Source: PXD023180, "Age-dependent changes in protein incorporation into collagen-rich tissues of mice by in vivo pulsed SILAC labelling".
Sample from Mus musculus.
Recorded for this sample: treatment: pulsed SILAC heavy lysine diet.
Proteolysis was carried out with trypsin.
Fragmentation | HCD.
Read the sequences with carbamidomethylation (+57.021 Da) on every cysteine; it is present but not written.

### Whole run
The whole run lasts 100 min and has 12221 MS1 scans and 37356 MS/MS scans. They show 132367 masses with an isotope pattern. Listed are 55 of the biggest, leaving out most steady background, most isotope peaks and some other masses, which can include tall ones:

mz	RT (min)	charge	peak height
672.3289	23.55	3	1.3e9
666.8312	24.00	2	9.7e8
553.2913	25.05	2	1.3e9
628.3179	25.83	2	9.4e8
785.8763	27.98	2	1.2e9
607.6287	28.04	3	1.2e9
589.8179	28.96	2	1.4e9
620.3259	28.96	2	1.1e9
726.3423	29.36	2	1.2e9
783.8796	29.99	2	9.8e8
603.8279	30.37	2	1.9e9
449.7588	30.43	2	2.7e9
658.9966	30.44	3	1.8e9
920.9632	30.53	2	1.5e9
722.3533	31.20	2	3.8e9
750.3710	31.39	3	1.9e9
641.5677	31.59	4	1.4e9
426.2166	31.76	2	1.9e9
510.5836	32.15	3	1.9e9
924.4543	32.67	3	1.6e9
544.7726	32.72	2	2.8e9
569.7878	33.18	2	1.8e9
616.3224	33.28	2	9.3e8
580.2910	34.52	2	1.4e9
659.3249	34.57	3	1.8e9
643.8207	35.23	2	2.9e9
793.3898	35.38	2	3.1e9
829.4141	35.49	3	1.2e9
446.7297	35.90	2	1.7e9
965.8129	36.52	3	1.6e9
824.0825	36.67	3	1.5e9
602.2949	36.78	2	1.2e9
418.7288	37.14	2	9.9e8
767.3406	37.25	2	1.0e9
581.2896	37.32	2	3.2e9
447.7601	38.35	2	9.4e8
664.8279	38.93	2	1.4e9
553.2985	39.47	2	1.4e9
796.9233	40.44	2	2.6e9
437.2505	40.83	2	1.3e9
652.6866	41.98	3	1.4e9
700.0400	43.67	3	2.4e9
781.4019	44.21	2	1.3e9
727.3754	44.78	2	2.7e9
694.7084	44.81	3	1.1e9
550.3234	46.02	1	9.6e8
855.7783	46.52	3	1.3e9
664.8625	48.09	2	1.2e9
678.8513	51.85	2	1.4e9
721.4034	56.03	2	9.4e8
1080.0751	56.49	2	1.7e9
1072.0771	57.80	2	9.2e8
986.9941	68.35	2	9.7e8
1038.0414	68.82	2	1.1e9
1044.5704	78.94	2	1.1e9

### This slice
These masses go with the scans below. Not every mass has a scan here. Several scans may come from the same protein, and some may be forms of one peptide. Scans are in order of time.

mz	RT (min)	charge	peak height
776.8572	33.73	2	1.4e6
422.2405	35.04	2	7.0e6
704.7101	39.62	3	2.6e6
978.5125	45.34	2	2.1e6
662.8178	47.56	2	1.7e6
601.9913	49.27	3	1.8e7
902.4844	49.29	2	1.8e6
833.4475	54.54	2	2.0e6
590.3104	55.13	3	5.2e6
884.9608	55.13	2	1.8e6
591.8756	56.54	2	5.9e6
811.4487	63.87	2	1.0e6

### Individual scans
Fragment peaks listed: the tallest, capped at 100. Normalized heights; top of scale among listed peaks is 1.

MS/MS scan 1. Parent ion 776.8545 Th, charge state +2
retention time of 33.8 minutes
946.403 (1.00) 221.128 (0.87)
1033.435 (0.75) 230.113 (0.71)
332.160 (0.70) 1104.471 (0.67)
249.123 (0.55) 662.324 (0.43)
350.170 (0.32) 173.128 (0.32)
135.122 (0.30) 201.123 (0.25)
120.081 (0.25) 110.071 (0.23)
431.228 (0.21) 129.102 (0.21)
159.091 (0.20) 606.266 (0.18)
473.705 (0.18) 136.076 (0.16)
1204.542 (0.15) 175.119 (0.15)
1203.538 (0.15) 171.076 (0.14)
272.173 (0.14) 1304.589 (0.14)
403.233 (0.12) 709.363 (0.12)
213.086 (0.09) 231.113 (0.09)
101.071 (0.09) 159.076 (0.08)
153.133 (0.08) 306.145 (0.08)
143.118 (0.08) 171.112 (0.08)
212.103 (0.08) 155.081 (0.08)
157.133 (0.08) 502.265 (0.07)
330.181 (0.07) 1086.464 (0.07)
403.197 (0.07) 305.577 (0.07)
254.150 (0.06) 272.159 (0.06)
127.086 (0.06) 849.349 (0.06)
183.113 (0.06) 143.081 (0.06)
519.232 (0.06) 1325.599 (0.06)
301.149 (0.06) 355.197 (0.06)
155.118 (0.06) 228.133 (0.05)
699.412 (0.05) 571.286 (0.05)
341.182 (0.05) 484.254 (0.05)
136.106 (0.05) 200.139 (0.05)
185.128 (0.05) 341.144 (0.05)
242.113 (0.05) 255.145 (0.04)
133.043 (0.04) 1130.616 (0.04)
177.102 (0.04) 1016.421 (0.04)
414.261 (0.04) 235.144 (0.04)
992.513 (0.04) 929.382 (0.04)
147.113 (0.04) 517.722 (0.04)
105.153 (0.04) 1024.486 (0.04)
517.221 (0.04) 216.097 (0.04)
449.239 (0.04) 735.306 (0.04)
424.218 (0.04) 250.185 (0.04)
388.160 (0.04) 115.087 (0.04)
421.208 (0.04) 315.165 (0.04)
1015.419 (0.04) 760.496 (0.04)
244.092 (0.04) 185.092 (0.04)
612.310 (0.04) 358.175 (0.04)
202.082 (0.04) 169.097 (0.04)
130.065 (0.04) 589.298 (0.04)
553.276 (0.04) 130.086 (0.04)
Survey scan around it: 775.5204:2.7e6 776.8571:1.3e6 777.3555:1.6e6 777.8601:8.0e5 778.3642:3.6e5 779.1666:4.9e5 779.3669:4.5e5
Fragment ions: y_8 (946.403), a_2 (221.128), y_9 (1033.435), b_3-H2O (332.160), y_10 (1104.471), b_2 (249.123), b_3 (350.170), internal TV-CO (173.128), internal TV (201.123), F immonium (120.081), b_4-H2O (431.228), y_5 (606.266), y_8²⁺ (473.705), y_11 isotope (1204.542), y_1 (175.119), y_11 (1203.538), y_2 (272.173), y_12 (1304.589), b_2-H2O (231.113), internal AS (159.076), internal VA-CO (143.118), internal VA (171.112), internal PN (212.103), b_5-H2O (502.265), y_10-H2O (1086.464), internal TVA-H2O (254.150), internal TVA (272.159), y_7 (849.349), internal TV-H2O (183.113), y_4 (519.232), internal VASP (355.197), internal PNE (341.144), y_2-NH3 (255.145), C(cam) immonium (133.043), y_9-H2O isotope (1016.421), y_8-NH3 (929.382), y_9²⁺ isotope (517.722), y_9²⁺ (517.221), internal NE-CO (216.097), b_4 (449.239), y_6 (735.306), y_9-H2O (1015.419), internal NE (244.092), internal SP (185.092), b_6-H2O (589.298)
Candidates, best first:
1) TFTVASPNESSCPR [secure]

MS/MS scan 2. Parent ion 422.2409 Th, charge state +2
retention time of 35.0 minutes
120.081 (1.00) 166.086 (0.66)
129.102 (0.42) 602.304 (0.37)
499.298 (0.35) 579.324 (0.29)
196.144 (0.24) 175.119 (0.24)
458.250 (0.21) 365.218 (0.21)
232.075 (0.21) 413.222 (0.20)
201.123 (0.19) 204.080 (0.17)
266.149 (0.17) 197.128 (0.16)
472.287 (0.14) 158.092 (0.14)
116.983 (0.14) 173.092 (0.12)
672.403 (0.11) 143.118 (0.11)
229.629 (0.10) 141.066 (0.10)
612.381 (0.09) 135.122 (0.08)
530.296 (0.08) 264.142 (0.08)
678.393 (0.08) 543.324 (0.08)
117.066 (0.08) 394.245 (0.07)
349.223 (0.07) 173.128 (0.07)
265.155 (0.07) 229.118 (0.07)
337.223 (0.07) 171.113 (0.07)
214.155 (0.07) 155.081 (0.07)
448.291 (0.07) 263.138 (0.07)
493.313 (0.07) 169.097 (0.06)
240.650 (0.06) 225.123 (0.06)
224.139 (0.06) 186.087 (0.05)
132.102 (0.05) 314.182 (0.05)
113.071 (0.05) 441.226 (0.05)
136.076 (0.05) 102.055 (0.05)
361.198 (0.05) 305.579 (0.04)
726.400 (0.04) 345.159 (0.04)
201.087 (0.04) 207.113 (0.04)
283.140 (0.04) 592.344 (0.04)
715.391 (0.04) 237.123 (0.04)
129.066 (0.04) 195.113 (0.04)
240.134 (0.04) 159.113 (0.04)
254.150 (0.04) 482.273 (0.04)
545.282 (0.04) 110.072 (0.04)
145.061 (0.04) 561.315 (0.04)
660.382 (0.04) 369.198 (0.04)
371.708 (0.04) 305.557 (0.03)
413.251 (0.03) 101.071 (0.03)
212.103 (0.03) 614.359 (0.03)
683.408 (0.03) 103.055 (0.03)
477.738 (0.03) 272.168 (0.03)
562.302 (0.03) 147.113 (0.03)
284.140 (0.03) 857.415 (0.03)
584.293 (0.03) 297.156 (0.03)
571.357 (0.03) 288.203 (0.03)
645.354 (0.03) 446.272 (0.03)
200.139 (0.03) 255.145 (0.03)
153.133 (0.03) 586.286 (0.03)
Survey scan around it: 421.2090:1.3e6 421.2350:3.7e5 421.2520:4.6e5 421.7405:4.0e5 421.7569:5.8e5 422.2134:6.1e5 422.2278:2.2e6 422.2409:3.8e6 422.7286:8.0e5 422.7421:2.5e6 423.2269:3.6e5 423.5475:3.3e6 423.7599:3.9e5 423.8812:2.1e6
Fragment ions: F immonium (120.081), y_1 (166.086), b_6 (579.324), y_7²⁺ (365.218), internal PPA (266.149), a_2 (158.092), y_5 (530.296), b_7 (678.393), internal AKPP (394.245), y_2 (265.155), b_2 (186.087), b_3 (314.182), b_6-H2O (561.315), b_7-H2O (660.382), b_6-NH3 (562.302), b_3-NH3 (297.156)
Candidates, best first:
1) NAKPPAVF [probable]

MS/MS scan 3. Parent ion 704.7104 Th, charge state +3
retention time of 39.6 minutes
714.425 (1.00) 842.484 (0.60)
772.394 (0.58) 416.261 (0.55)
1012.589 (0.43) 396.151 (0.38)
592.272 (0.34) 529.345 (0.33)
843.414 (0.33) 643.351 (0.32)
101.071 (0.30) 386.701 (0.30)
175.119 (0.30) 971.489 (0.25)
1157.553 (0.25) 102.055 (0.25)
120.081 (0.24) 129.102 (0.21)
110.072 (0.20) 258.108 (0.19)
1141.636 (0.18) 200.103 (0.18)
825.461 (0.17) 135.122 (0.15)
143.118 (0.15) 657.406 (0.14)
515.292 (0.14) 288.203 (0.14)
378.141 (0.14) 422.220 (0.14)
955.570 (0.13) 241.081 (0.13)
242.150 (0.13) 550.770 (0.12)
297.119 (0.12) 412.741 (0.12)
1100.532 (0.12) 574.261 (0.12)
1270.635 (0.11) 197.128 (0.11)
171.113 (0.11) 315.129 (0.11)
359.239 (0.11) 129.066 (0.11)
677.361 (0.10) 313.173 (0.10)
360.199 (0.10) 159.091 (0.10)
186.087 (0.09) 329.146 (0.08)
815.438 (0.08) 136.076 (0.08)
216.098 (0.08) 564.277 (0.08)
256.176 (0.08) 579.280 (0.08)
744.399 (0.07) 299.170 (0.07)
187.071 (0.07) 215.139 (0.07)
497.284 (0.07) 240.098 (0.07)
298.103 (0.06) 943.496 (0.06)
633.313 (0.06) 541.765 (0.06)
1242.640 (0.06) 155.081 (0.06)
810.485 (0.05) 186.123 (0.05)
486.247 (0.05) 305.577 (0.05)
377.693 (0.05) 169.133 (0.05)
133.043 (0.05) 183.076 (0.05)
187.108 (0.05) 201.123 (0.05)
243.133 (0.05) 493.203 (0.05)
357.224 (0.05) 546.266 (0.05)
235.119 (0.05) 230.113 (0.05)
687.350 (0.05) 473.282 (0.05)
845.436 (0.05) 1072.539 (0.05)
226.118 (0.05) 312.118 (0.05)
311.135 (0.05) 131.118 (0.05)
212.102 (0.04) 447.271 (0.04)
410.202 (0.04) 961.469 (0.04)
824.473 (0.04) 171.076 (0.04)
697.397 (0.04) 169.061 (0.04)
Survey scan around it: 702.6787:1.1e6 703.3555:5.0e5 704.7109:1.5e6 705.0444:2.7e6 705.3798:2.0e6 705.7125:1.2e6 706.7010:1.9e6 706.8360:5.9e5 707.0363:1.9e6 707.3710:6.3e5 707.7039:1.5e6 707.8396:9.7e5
Fragment ions: y_7 (714.425), y_8 (842.484), b_7 (772.394), y_4 (416.261), y_10 (1012.589), y_5 (529.345), b_6 (643.351), Q immonium (101.071), b_7²⁺ (386.701), y_1 (175.119), b_9 (971.489), b_11 (1157.553), E immonium (102.055), b_2-NH3²⁺ (120.081), internal QE (258.108), y_11 (1141.636), internal AQ (200.103), y_8-NH3 (825.461), internal GL-CO (143.118), y_6 (657.406), b_5 (515.292), y_2 (288.203), b_8²⁺ (422.220), y_9 (955.570), internal LQ (242.150), b_10²⁺ (550.770), internal QEG-H2O (297.119), b_10 (1100.532), b_12 (1270.635), internal GL (171.113), internal QEG (315.129), y_3 (359.239), internal GA (129.066), b_6-H2O²⁺ (313.173), internal QG (186.087), internal QEA (329.146), b_2 (256.176), b_11²⁺ (579.280), a_7 (744.399), internal GLQ (299.170), internal EG (187.071), b_5-H2O (497.284), internal QE-H2O (240.098), a_9 (943.496), b_10-H2O²⁺ (541.765), a_12 (1242.640), b_9²⁺ (486.247), b_7-H2O²⁺ (377.693), internal VT (201.123), b_3 (357.224), internal TQ (230.113), a_10 (1072.539), internal QEA-H2O (311.135), internal TQ-H2O (212.102), y_7-NH3 (697.397), internal EG-H2O (169.061)
Candidates, best first:
1) RVTGTQEAQEGLQGQLGALR [secure]

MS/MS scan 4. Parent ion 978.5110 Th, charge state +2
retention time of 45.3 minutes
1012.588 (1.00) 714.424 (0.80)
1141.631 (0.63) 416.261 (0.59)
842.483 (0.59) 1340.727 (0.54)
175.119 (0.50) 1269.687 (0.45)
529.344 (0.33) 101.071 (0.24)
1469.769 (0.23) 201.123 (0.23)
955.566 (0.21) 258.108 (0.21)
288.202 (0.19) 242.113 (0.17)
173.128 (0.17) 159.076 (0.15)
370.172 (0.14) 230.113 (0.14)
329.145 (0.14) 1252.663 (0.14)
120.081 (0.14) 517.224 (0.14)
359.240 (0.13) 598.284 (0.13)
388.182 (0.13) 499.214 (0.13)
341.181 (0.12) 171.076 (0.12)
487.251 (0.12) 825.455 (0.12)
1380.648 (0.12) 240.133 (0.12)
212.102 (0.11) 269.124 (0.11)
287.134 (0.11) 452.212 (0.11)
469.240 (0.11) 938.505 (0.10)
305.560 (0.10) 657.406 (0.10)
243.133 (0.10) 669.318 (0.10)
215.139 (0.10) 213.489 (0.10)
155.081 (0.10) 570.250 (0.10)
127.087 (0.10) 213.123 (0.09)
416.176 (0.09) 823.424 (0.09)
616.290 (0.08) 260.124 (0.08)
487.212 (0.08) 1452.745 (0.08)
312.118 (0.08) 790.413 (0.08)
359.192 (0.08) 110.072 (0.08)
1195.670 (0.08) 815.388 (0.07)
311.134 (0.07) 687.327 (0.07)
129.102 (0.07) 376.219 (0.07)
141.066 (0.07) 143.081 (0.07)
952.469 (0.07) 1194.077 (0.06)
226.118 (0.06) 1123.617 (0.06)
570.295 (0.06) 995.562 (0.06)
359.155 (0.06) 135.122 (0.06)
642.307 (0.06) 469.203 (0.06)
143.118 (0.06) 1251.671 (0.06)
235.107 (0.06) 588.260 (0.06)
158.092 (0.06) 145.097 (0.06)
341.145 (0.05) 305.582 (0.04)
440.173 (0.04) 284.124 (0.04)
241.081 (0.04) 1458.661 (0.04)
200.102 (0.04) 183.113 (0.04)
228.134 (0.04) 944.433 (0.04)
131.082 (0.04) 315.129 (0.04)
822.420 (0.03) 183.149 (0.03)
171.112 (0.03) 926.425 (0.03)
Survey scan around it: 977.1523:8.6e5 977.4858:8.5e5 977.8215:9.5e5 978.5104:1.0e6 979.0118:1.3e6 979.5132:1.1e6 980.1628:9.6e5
Compared with scan 3, this peptide measures about 156.10 Da lighter. Recurring here: scan 3's y_4, y_5, y_6, y_7, y_8, y_9, y_10 and y_11. Moved by the same mass: that scan's b_3 to 201.123 (b_2 here), b_5 to 359.192 (b_4 here), b_6 to 487.251 (b_5 here), b_7 to 616.290 (b_6 here), b_9 to 815.388 (b_8 here).
Fragment ions: y_10 (1012.588), y_7 (714.424), y_11 (1141.631), y_4 (416.261), y_8 (842.483), y_13 (1340.727), y_1 (175.119), y_12 (1269.687), y_5 (529.344), Q immonium (101.071), y_14 (1469.769), b_2 (201.123), y_9 (955.566), internal QE (258.108), y_2 (288.202), internal TGT-H2O (242.113), a_2 (173.128), internal TG (159.076), internal TQ (230.113), internal QEA (329.145), y_12-NH3 (1252.663), y_3 (359.240), b_6-H2O (598.284), internal TGTQ (388.182), b_4-H2O (341.181), b_5 (487.251), y_8-NH3 (825.455), b_3-H2O (240.133), internal TQ-H2O (212.102), internal GTQ-H2O (269.124), internal GTQ (287.134), b_5-H2O (469.240), y_6 (657.406), b_7-H2O (669.318), internal GTQE (416.176), b_6 (616.290), internal TGT (260.124), y_14-NH3 (1452.745), y_15-H2O²⁺ (790.413), b_4 (359.192), b_8 (815.388), internal QEA-H2O (311.134), b_7 (687.327), internal TG-H2O (141.066), y_11-H2O (1123.617), y_10-NH3 (995.562), internal TQE (359.155), internal GL-CO (143.118), y_12-H2O (1251.671), y_1-NH3 (158.092), internal TQE-H2O (341.145), internal AQ (200.102), b_2-H2O (183.113), b_9 (944.433), internal TG-CO (131.082), internal QEG (315.129), internal GL (171.112), b_9-H2O (926.425)
Candidates, best first:
1) VTGTQEAQEGLQGQLGALR [secure]

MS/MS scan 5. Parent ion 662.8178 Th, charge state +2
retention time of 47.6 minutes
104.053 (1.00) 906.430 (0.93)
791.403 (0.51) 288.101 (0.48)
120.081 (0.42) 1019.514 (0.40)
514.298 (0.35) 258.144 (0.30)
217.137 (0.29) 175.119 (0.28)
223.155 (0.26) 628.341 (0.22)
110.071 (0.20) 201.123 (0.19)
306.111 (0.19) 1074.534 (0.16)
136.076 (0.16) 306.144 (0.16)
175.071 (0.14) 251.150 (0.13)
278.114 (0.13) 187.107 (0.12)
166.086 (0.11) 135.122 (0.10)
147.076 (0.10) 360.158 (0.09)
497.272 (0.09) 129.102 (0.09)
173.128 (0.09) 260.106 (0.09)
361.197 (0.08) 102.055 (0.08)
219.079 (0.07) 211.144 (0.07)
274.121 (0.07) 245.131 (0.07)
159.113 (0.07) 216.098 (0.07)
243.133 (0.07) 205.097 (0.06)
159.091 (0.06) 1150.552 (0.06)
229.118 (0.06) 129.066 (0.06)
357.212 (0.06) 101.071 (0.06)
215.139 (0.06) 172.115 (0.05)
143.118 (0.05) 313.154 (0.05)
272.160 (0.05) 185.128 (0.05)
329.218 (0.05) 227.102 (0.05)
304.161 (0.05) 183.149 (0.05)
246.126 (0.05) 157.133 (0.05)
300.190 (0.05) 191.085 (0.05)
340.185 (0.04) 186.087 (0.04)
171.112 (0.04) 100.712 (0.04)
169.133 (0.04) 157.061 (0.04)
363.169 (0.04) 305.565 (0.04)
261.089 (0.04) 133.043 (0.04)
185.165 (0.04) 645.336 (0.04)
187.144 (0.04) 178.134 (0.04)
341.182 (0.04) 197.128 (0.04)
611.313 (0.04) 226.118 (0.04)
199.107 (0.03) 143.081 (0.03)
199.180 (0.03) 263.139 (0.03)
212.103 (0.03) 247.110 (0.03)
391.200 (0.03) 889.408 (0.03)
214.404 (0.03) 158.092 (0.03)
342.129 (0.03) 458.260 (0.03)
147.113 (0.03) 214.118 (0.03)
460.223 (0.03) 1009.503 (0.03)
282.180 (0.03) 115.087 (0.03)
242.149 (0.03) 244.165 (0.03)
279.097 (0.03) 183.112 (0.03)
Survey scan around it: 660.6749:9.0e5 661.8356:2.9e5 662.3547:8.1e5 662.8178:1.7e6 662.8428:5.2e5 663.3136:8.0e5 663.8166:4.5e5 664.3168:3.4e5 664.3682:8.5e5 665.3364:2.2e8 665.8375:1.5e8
Fragment ions: M immonium (104.053), y_7 (906.430), y_6 (791.403), b_3-H2O (288.101), y_8 (1019.514), y_4 (514.298), internal MI-CO (217.137), y_1 (175.119), y_5 (628.341), internal ID-CO (201.123), b_3 (306.111), Y immonium (136.076), b_2 (175.071), a_3 (278.114), a_2 (147.076), internal MID (360.158), y_4-NH3 (497.272), E immonium (102.055), internal SM (219.079), internal PL (211.144), internal MI (245.131), internal LE (243.133), y_9 (1150.552), internal ID (229.118), internal LE-CO (215.139), y_2 (304.161), internal PL-CO (183.149), internal SM-CO (191.085), internal PLE (340.185), b_2-H2O (157.061), y_5-NH3 (611.313), internal NP (212.103), y_7-NH3 (889.408), y_1-NH3 (158.092), internal DY (279.097)
Candidates, best first:
1) SSMIDYNPLER [probable]

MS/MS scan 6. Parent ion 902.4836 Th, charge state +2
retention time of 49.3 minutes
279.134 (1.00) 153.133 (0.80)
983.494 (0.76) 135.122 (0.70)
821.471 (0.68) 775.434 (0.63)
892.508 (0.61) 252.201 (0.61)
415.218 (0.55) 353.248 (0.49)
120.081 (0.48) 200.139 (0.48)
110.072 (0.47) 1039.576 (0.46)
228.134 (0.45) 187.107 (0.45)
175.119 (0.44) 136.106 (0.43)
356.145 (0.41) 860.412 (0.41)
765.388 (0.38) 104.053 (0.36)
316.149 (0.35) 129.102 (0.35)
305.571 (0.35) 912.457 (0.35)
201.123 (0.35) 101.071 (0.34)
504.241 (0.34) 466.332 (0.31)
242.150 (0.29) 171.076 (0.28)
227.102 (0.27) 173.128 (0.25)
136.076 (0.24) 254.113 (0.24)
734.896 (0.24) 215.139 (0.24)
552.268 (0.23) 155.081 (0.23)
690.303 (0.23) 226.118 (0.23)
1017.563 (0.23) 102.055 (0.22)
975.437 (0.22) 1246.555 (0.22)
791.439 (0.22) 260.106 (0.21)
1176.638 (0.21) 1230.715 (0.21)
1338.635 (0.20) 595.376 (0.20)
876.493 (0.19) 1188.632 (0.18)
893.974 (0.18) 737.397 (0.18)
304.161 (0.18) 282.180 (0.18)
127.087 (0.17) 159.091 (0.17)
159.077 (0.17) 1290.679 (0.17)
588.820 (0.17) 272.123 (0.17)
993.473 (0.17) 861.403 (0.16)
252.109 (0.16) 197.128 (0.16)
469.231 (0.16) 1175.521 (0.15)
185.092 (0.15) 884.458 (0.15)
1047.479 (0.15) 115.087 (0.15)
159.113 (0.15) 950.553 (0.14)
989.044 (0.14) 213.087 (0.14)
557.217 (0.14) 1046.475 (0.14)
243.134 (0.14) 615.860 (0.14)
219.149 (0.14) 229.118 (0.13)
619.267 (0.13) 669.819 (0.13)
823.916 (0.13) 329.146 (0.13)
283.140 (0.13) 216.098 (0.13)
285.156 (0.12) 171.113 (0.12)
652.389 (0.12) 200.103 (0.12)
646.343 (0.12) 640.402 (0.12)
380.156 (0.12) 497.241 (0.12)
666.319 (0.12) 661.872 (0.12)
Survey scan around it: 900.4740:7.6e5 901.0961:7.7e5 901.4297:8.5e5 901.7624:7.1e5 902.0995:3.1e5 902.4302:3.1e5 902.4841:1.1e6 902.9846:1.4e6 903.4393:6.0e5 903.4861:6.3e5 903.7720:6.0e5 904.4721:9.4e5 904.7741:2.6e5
Fragment ions: y_1 (153.133), b_9 (983.494), y_1-H2O (135.122), y_7 (821.471), y_8 (892.508), y_2 (252.201), b_4 (415.218), y_3 (353.248), F immonium (120.081), H immonium (110.072), y_9 (1039.576), b_2 (187.107), y_1-NH3 (136.106), internal PEE (356.145), b_7 (765.388), internal SLD (316.149), b_8 (912.457), y_4 (466.332), E immonium (102.055), y_10 (1176.638), b_12 (1338.635), y_5 (595.376), p-NH3²⁺ (893.974), a_7 (737.397), b_3-H2O (282.180), y_11 (1290.679), y_10²⁺ (588.820), internal PEEL (469.231), a_8 (884.458), a_2 (159.113), b_12²⁺ (669.819), internal DVN (329.146)
Candidates, best first:
1) VSLDVNHFAPEELTVK(+6) [secure]

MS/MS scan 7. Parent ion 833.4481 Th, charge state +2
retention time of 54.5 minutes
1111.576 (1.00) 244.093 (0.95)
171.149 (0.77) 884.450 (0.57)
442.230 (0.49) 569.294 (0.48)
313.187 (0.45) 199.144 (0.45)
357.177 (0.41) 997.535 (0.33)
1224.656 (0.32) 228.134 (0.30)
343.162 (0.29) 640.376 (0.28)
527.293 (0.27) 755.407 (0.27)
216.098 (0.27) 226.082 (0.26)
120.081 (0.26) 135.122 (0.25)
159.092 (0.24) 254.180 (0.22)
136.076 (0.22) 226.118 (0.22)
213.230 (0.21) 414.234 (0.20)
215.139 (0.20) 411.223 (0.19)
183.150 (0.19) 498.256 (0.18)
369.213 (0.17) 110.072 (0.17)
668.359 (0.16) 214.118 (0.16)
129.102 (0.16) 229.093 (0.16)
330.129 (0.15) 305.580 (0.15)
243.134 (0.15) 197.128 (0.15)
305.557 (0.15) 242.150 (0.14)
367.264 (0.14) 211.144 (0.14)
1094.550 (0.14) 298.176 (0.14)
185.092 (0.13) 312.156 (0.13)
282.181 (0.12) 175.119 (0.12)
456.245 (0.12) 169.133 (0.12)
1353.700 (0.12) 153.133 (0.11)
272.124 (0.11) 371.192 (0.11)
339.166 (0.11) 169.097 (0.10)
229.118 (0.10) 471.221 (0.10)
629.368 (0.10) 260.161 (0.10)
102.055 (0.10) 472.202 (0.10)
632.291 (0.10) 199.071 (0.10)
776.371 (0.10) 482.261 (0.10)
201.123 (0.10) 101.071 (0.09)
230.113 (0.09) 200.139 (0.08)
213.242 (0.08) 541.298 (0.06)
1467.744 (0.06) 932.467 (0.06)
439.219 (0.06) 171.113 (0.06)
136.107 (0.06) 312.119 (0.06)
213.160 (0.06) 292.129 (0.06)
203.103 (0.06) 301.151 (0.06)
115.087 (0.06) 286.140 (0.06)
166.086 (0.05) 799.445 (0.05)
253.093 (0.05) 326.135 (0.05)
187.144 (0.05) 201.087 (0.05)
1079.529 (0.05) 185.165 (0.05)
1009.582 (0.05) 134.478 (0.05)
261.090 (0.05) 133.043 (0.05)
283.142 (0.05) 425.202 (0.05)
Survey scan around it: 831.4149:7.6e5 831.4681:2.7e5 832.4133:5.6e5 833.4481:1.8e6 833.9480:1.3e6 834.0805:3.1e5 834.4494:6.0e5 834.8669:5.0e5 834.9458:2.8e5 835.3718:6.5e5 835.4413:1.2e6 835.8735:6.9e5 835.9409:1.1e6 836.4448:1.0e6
Fragment ions: y_9 (1111.576), a_2 (171.149), y_7 (884.450), b_4 (442.230), b_3 (313.187), b_2 (199.144), internal NEI (357.177), y_8 (997.535), y_10 (1224.656), internal VNE (343.162), y_5 (640.376), y_4 (527.293), y_6 (755.407), y_1-H2O (135.122), y_2 (254.180), a_4 (414.234), y_3 (367.264), y_9-NH3 (1094.550), internal VNEI (456.245), y_11 (1353.700), y_1 (153.133), internal NEI-H2O (339.166), internal NEIN (471.221), E immonium (102.055), internal NIED (472.202), y_12 (1467.744), y_1-NH3 (136.107), C(cam) immonium (133.043), b_4-NH3 (425.202)
Candidates, best first:
1) VVNEINIEDLCLTK(+6) [secure]

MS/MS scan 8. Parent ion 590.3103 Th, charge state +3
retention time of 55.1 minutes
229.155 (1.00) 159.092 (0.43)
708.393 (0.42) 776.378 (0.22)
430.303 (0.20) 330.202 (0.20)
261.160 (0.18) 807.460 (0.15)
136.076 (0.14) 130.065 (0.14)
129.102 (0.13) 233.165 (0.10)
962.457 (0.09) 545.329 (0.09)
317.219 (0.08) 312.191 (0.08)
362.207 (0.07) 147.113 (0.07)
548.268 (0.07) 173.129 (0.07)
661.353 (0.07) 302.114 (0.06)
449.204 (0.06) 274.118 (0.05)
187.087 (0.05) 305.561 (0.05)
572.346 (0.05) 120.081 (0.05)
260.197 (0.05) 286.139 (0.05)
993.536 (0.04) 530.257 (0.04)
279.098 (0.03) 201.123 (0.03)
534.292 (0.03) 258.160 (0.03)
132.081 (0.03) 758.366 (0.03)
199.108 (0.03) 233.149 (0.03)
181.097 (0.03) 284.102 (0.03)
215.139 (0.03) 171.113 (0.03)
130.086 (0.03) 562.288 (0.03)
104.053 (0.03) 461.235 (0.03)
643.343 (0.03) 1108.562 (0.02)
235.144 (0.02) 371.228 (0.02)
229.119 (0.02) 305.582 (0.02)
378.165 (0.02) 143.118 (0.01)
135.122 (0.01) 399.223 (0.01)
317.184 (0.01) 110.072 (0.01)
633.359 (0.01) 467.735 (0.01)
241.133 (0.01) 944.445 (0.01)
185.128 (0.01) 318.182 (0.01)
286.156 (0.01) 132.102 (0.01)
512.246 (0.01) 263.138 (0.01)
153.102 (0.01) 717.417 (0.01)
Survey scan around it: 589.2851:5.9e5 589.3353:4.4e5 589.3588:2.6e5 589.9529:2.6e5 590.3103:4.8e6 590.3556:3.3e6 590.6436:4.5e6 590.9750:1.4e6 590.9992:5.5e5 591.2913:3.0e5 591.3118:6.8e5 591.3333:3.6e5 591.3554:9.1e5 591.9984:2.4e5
Fragment ions: y_6 (708.393), b_8 (776.378), y_4 (430.303), y_7 (807.460), Y immonium (136.076), y_1-H2O (129.102), b_9 (962.457), y_5 (545.329), y_3 (317.219), y_1 (147.113), b_6 (548.268), internal SL-CO (173.129), b_7 (661.353), internal DW (302.114), internal YDLG (449.204), internal DW-CO (274.118), y_2 (260.197), internal DLG (286.139), y_8 (993.536), b_6-H2O (530.257), internal YD (279.098), internal SL (201.123), internal WV-CO (258.160), b_8-H2O (758.366), internal LG (171.113), y_1-NH3 (130.086), b_5 (461.235), b_7-H2O (643.343), y_9 (1108.562), internal VY-CO (235.144), internal LD (229.119), internal VYD (378.165), internal LG-CO (143.118), internal DLGI (399.223), b_3 (317.184), a_7 (633.359), b_9-H2O (944.445), internal WV (286.156), internal VY (263.138)
Candidates, best first:
1) KTSGSSLDWVYDLGIK [secure]

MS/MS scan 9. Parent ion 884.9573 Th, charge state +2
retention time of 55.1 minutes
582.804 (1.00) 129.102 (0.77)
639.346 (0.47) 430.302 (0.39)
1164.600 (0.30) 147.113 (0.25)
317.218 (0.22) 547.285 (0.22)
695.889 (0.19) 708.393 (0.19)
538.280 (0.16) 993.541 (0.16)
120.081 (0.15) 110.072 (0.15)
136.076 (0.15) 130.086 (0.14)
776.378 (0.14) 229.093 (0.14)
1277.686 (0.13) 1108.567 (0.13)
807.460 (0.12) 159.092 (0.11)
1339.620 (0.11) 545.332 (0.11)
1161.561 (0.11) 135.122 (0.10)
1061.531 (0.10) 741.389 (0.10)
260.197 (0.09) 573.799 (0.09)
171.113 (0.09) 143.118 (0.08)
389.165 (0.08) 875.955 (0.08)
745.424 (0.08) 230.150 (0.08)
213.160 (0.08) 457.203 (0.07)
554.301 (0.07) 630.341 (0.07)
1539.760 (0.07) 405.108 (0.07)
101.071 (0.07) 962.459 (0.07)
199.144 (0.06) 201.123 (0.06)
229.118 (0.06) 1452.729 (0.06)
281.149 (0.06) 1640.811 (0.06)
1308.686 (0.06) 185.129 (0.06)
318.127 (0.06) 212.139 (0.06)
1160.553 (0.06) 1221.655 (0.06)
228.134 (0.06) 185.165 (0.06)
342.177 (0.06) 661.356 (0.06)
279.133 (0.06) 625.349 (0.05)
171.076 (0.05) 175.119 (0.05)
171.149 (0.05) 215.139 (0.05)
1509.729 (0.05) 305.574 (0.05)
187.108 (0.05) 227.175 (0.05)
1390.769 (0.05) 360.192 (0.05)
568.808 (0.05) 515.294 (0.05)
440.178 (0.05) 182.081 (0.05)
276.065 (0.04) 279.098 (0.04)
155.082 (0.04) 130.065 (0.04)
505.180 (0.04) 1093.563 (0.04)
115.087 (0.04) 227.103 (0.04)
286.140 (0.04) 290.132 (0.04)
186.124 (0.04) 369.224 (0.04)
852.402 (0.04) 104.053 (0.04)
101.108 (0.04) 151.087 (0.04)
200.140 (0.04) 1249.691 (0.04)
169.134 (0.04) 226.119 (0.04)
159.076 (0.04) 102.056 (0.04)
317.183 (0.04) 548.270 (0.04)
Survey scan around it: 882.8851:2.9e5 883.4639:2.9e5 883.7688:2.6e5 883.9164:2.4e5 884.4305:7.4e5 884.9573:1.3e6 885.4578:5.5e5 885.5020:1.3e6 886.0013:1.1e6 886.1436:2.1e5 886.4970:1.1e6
Same neutral mass as scan 8, at another charge and at about the same time. Shared peaks include that scan's y_2, y_3, y_4, y_5, y_6, y_7, y_8 and y_9.
Fragment ions: y_1-H2O (129.102), y_4 (430.302), y_1 (147.113), y_3 (317.218), y_6 (708.393), y_8 (993.541), Y immonium (136.076), y_1-NH3 (130.086), b_8 (776.378), y_9 (1108.567), y_7 (807.460), W immonium (159.092), b_12 (1339.620), y_5 (545.332), b_10 (1061.531), y_2 (260.197), p-H2O²⁺ (875.955), b_2 (230.150), y_14 (1539.760), b_9 (962.459), y_15 (1640.811), y_11 (1308.686), b_2-H2O (212.139), y_10 (1221.655), b_7 (661.356), b_14 (1509.729), internal DLG (286.140), a_1 (101.108), b_3 (317.183), b_6 (548.270)
Candidates, best first:
1) KTSGSSLDWVYDLGIK [secure]

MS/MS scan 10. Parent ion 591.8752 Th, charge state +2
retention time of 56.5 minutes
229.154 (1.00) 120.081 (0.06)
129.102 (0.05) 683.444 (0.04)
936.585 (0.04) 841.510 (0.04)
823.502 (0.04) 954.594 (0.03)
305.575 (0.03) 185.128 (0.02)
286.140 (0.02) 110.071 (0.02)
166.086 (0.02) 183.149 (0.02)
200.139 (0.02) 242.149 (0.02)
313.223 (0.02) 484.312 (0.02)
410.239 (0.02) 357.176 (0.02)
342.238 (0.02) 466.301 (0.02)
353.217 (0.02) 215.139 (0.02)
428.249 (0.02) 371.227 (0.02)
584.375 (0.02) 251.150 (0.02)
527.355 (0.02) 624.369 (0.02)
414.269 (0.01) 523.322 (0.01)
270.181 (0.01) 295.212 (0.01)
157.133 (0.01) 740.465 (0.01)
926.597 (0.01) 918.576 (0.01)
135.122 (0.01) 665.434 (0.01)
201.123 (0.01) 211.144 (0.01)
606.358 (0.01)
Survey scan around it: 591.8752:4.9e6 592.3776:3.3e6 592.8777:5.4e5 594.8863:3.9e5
Fragment ions: y_2 (229.154), b_7 (683.444), b_10-H2O (936.585), b_9 (841.510), b_9-H2O (823.502), b_10 (954.594), b_2 (200.139), b_3 (313.223), y_3 (342.238), internal LT (215.139), internal TLGV (371.227), b_6 (584.375), b_5 (527.355), b_4 (414.269), internal LGV (270.181), b_3-H2O (295.212), b_8 (740.465), a_10 (926.597), b_7-H2O (665.434), y_2-H2O (211.144)
Candidates, best first:
1) AKLTLGVGTLPL [secure]

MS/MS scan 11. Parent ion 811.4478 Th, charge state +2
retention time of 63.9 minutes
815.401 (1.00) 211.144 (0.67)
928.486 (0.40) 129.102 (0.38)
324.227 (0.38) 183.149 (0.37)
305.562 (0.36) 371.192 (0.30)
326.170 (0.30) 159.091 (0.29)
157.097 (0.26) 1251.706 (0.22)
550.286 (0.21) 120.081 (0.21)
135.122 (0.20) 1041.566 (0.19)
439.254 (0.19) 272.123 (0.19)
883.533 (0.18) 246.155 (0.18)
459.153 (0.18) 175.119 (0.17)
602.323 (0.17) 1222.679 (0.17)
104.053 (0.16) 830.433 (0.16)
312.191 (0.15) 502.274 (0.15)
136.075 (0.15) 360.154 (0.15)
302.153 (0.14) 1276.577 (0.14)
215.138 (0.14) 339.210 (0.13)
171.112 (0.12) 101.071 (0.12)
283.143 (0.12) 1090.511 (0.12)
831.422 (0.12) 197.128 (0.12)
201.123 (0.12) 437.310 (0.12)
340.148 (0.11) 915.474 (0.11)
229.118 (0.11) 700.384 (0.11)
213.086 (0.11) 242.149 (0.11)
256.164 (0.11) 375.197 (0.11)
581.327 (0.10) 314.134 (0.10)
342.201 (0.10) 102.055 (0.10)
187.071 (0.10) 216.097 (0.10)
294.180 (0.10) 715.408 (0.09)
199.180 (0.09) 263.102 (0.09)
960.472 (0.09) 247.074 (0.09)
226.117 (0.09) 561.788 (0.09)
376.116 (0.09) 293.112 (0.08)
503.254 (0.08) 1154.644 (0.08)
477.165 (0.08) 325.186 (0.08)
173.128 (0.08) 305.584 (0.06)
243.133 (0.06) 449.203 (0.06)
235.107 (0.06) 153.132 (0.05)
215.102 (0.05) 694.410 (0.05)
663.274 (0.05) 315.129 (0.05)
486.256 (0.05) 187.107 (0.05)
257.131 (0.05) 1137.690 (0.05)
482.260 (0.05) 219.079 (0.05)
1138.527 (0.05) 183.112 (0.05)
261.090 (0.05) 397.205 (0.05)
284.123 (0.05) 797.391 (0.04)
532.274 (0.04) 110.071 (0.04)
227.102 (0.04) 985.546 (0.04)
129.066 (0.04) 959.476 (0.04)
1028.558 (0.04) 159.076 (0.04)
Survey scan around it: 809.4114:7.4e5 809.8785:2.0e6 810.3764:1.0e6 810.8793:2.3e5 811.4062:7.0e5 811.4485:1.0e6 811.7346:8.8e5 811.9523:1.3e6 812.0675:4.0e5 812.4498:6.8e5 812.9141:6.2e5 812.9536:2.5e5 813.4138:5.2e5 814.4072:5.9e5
Fragment ions: y_6 (815.401), y_7 (928.486), a_2 (129.102), internal PLI (324.227), b_4 (371.192), internal DPL (326.170), W immonium (159.091), b_2 (157.097), y_10 (1251.706), y_1-H2O (135.122), y_8 (1041.566), internal DPLI (439.254), internal GVD (272.123), internal IPT (312.191), y_3 (502.274), Y immonium (136.075), y_2 (339.210), internal PLII (437.310), b_3 (256.164), b_6 (581.327), internal PTD (314.134), internal IPT-H2O (294.180), y_9 (1154.644), y_1 (153.132), b_7 (694.410), internal PTDYW (663.274), y_6-H2O (797.391)
Candidates, best first:
1) VGVDPLIIPTDYWK(+6) [secure]

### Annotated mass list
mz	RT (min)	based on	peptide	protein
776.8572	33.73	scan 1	TFTVASPNESSCPR	Myoc
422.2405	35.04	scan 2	NAKPPAVF	Cma1
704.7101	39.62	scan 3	RVTGTQEAQEGLQGQLGALR	Myoc
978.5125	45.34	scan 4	VTGTQEAQEGLQGQLGALR	Myoc
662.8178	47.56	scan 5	SSMIDYNPLER	Myoc
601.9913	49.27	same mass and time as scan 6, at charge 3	VSLDVNHFAPEELTVK(+6)	Hspb1
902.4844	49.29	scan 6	VSLDVNHFAPEELTVK(+6)	Hspb1
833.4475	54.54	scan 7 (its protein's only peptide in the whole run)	VVNEINIEDLCLTK(+6)	Cisd2 (rests on one peptide)
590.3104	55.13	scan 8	KTSGSSLDWVYDLGIK	Cpa3
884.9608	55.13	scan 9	KTSGSSLDWVYDLGIK	Cpa3
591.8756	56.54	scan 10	AKLTLGVGTLPL	Cma1
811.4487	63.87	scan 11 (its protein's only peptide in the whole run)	VGVDPLIIPTDYWK(+6)	Xpnpep1 (rests on one peptide)

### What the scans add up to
- Scans 1, 3, 4 and 5: 4 peptides of Myocilin (Myoc, O70624). These scans cover residues 36-49, 92-111 and 460-470 of its 490 residues.
- Scans 2 and 10: 2 peptides of Chymase (Cma1, P21844). These scans cover residues 120-131 and 223-230 of its 247 residues.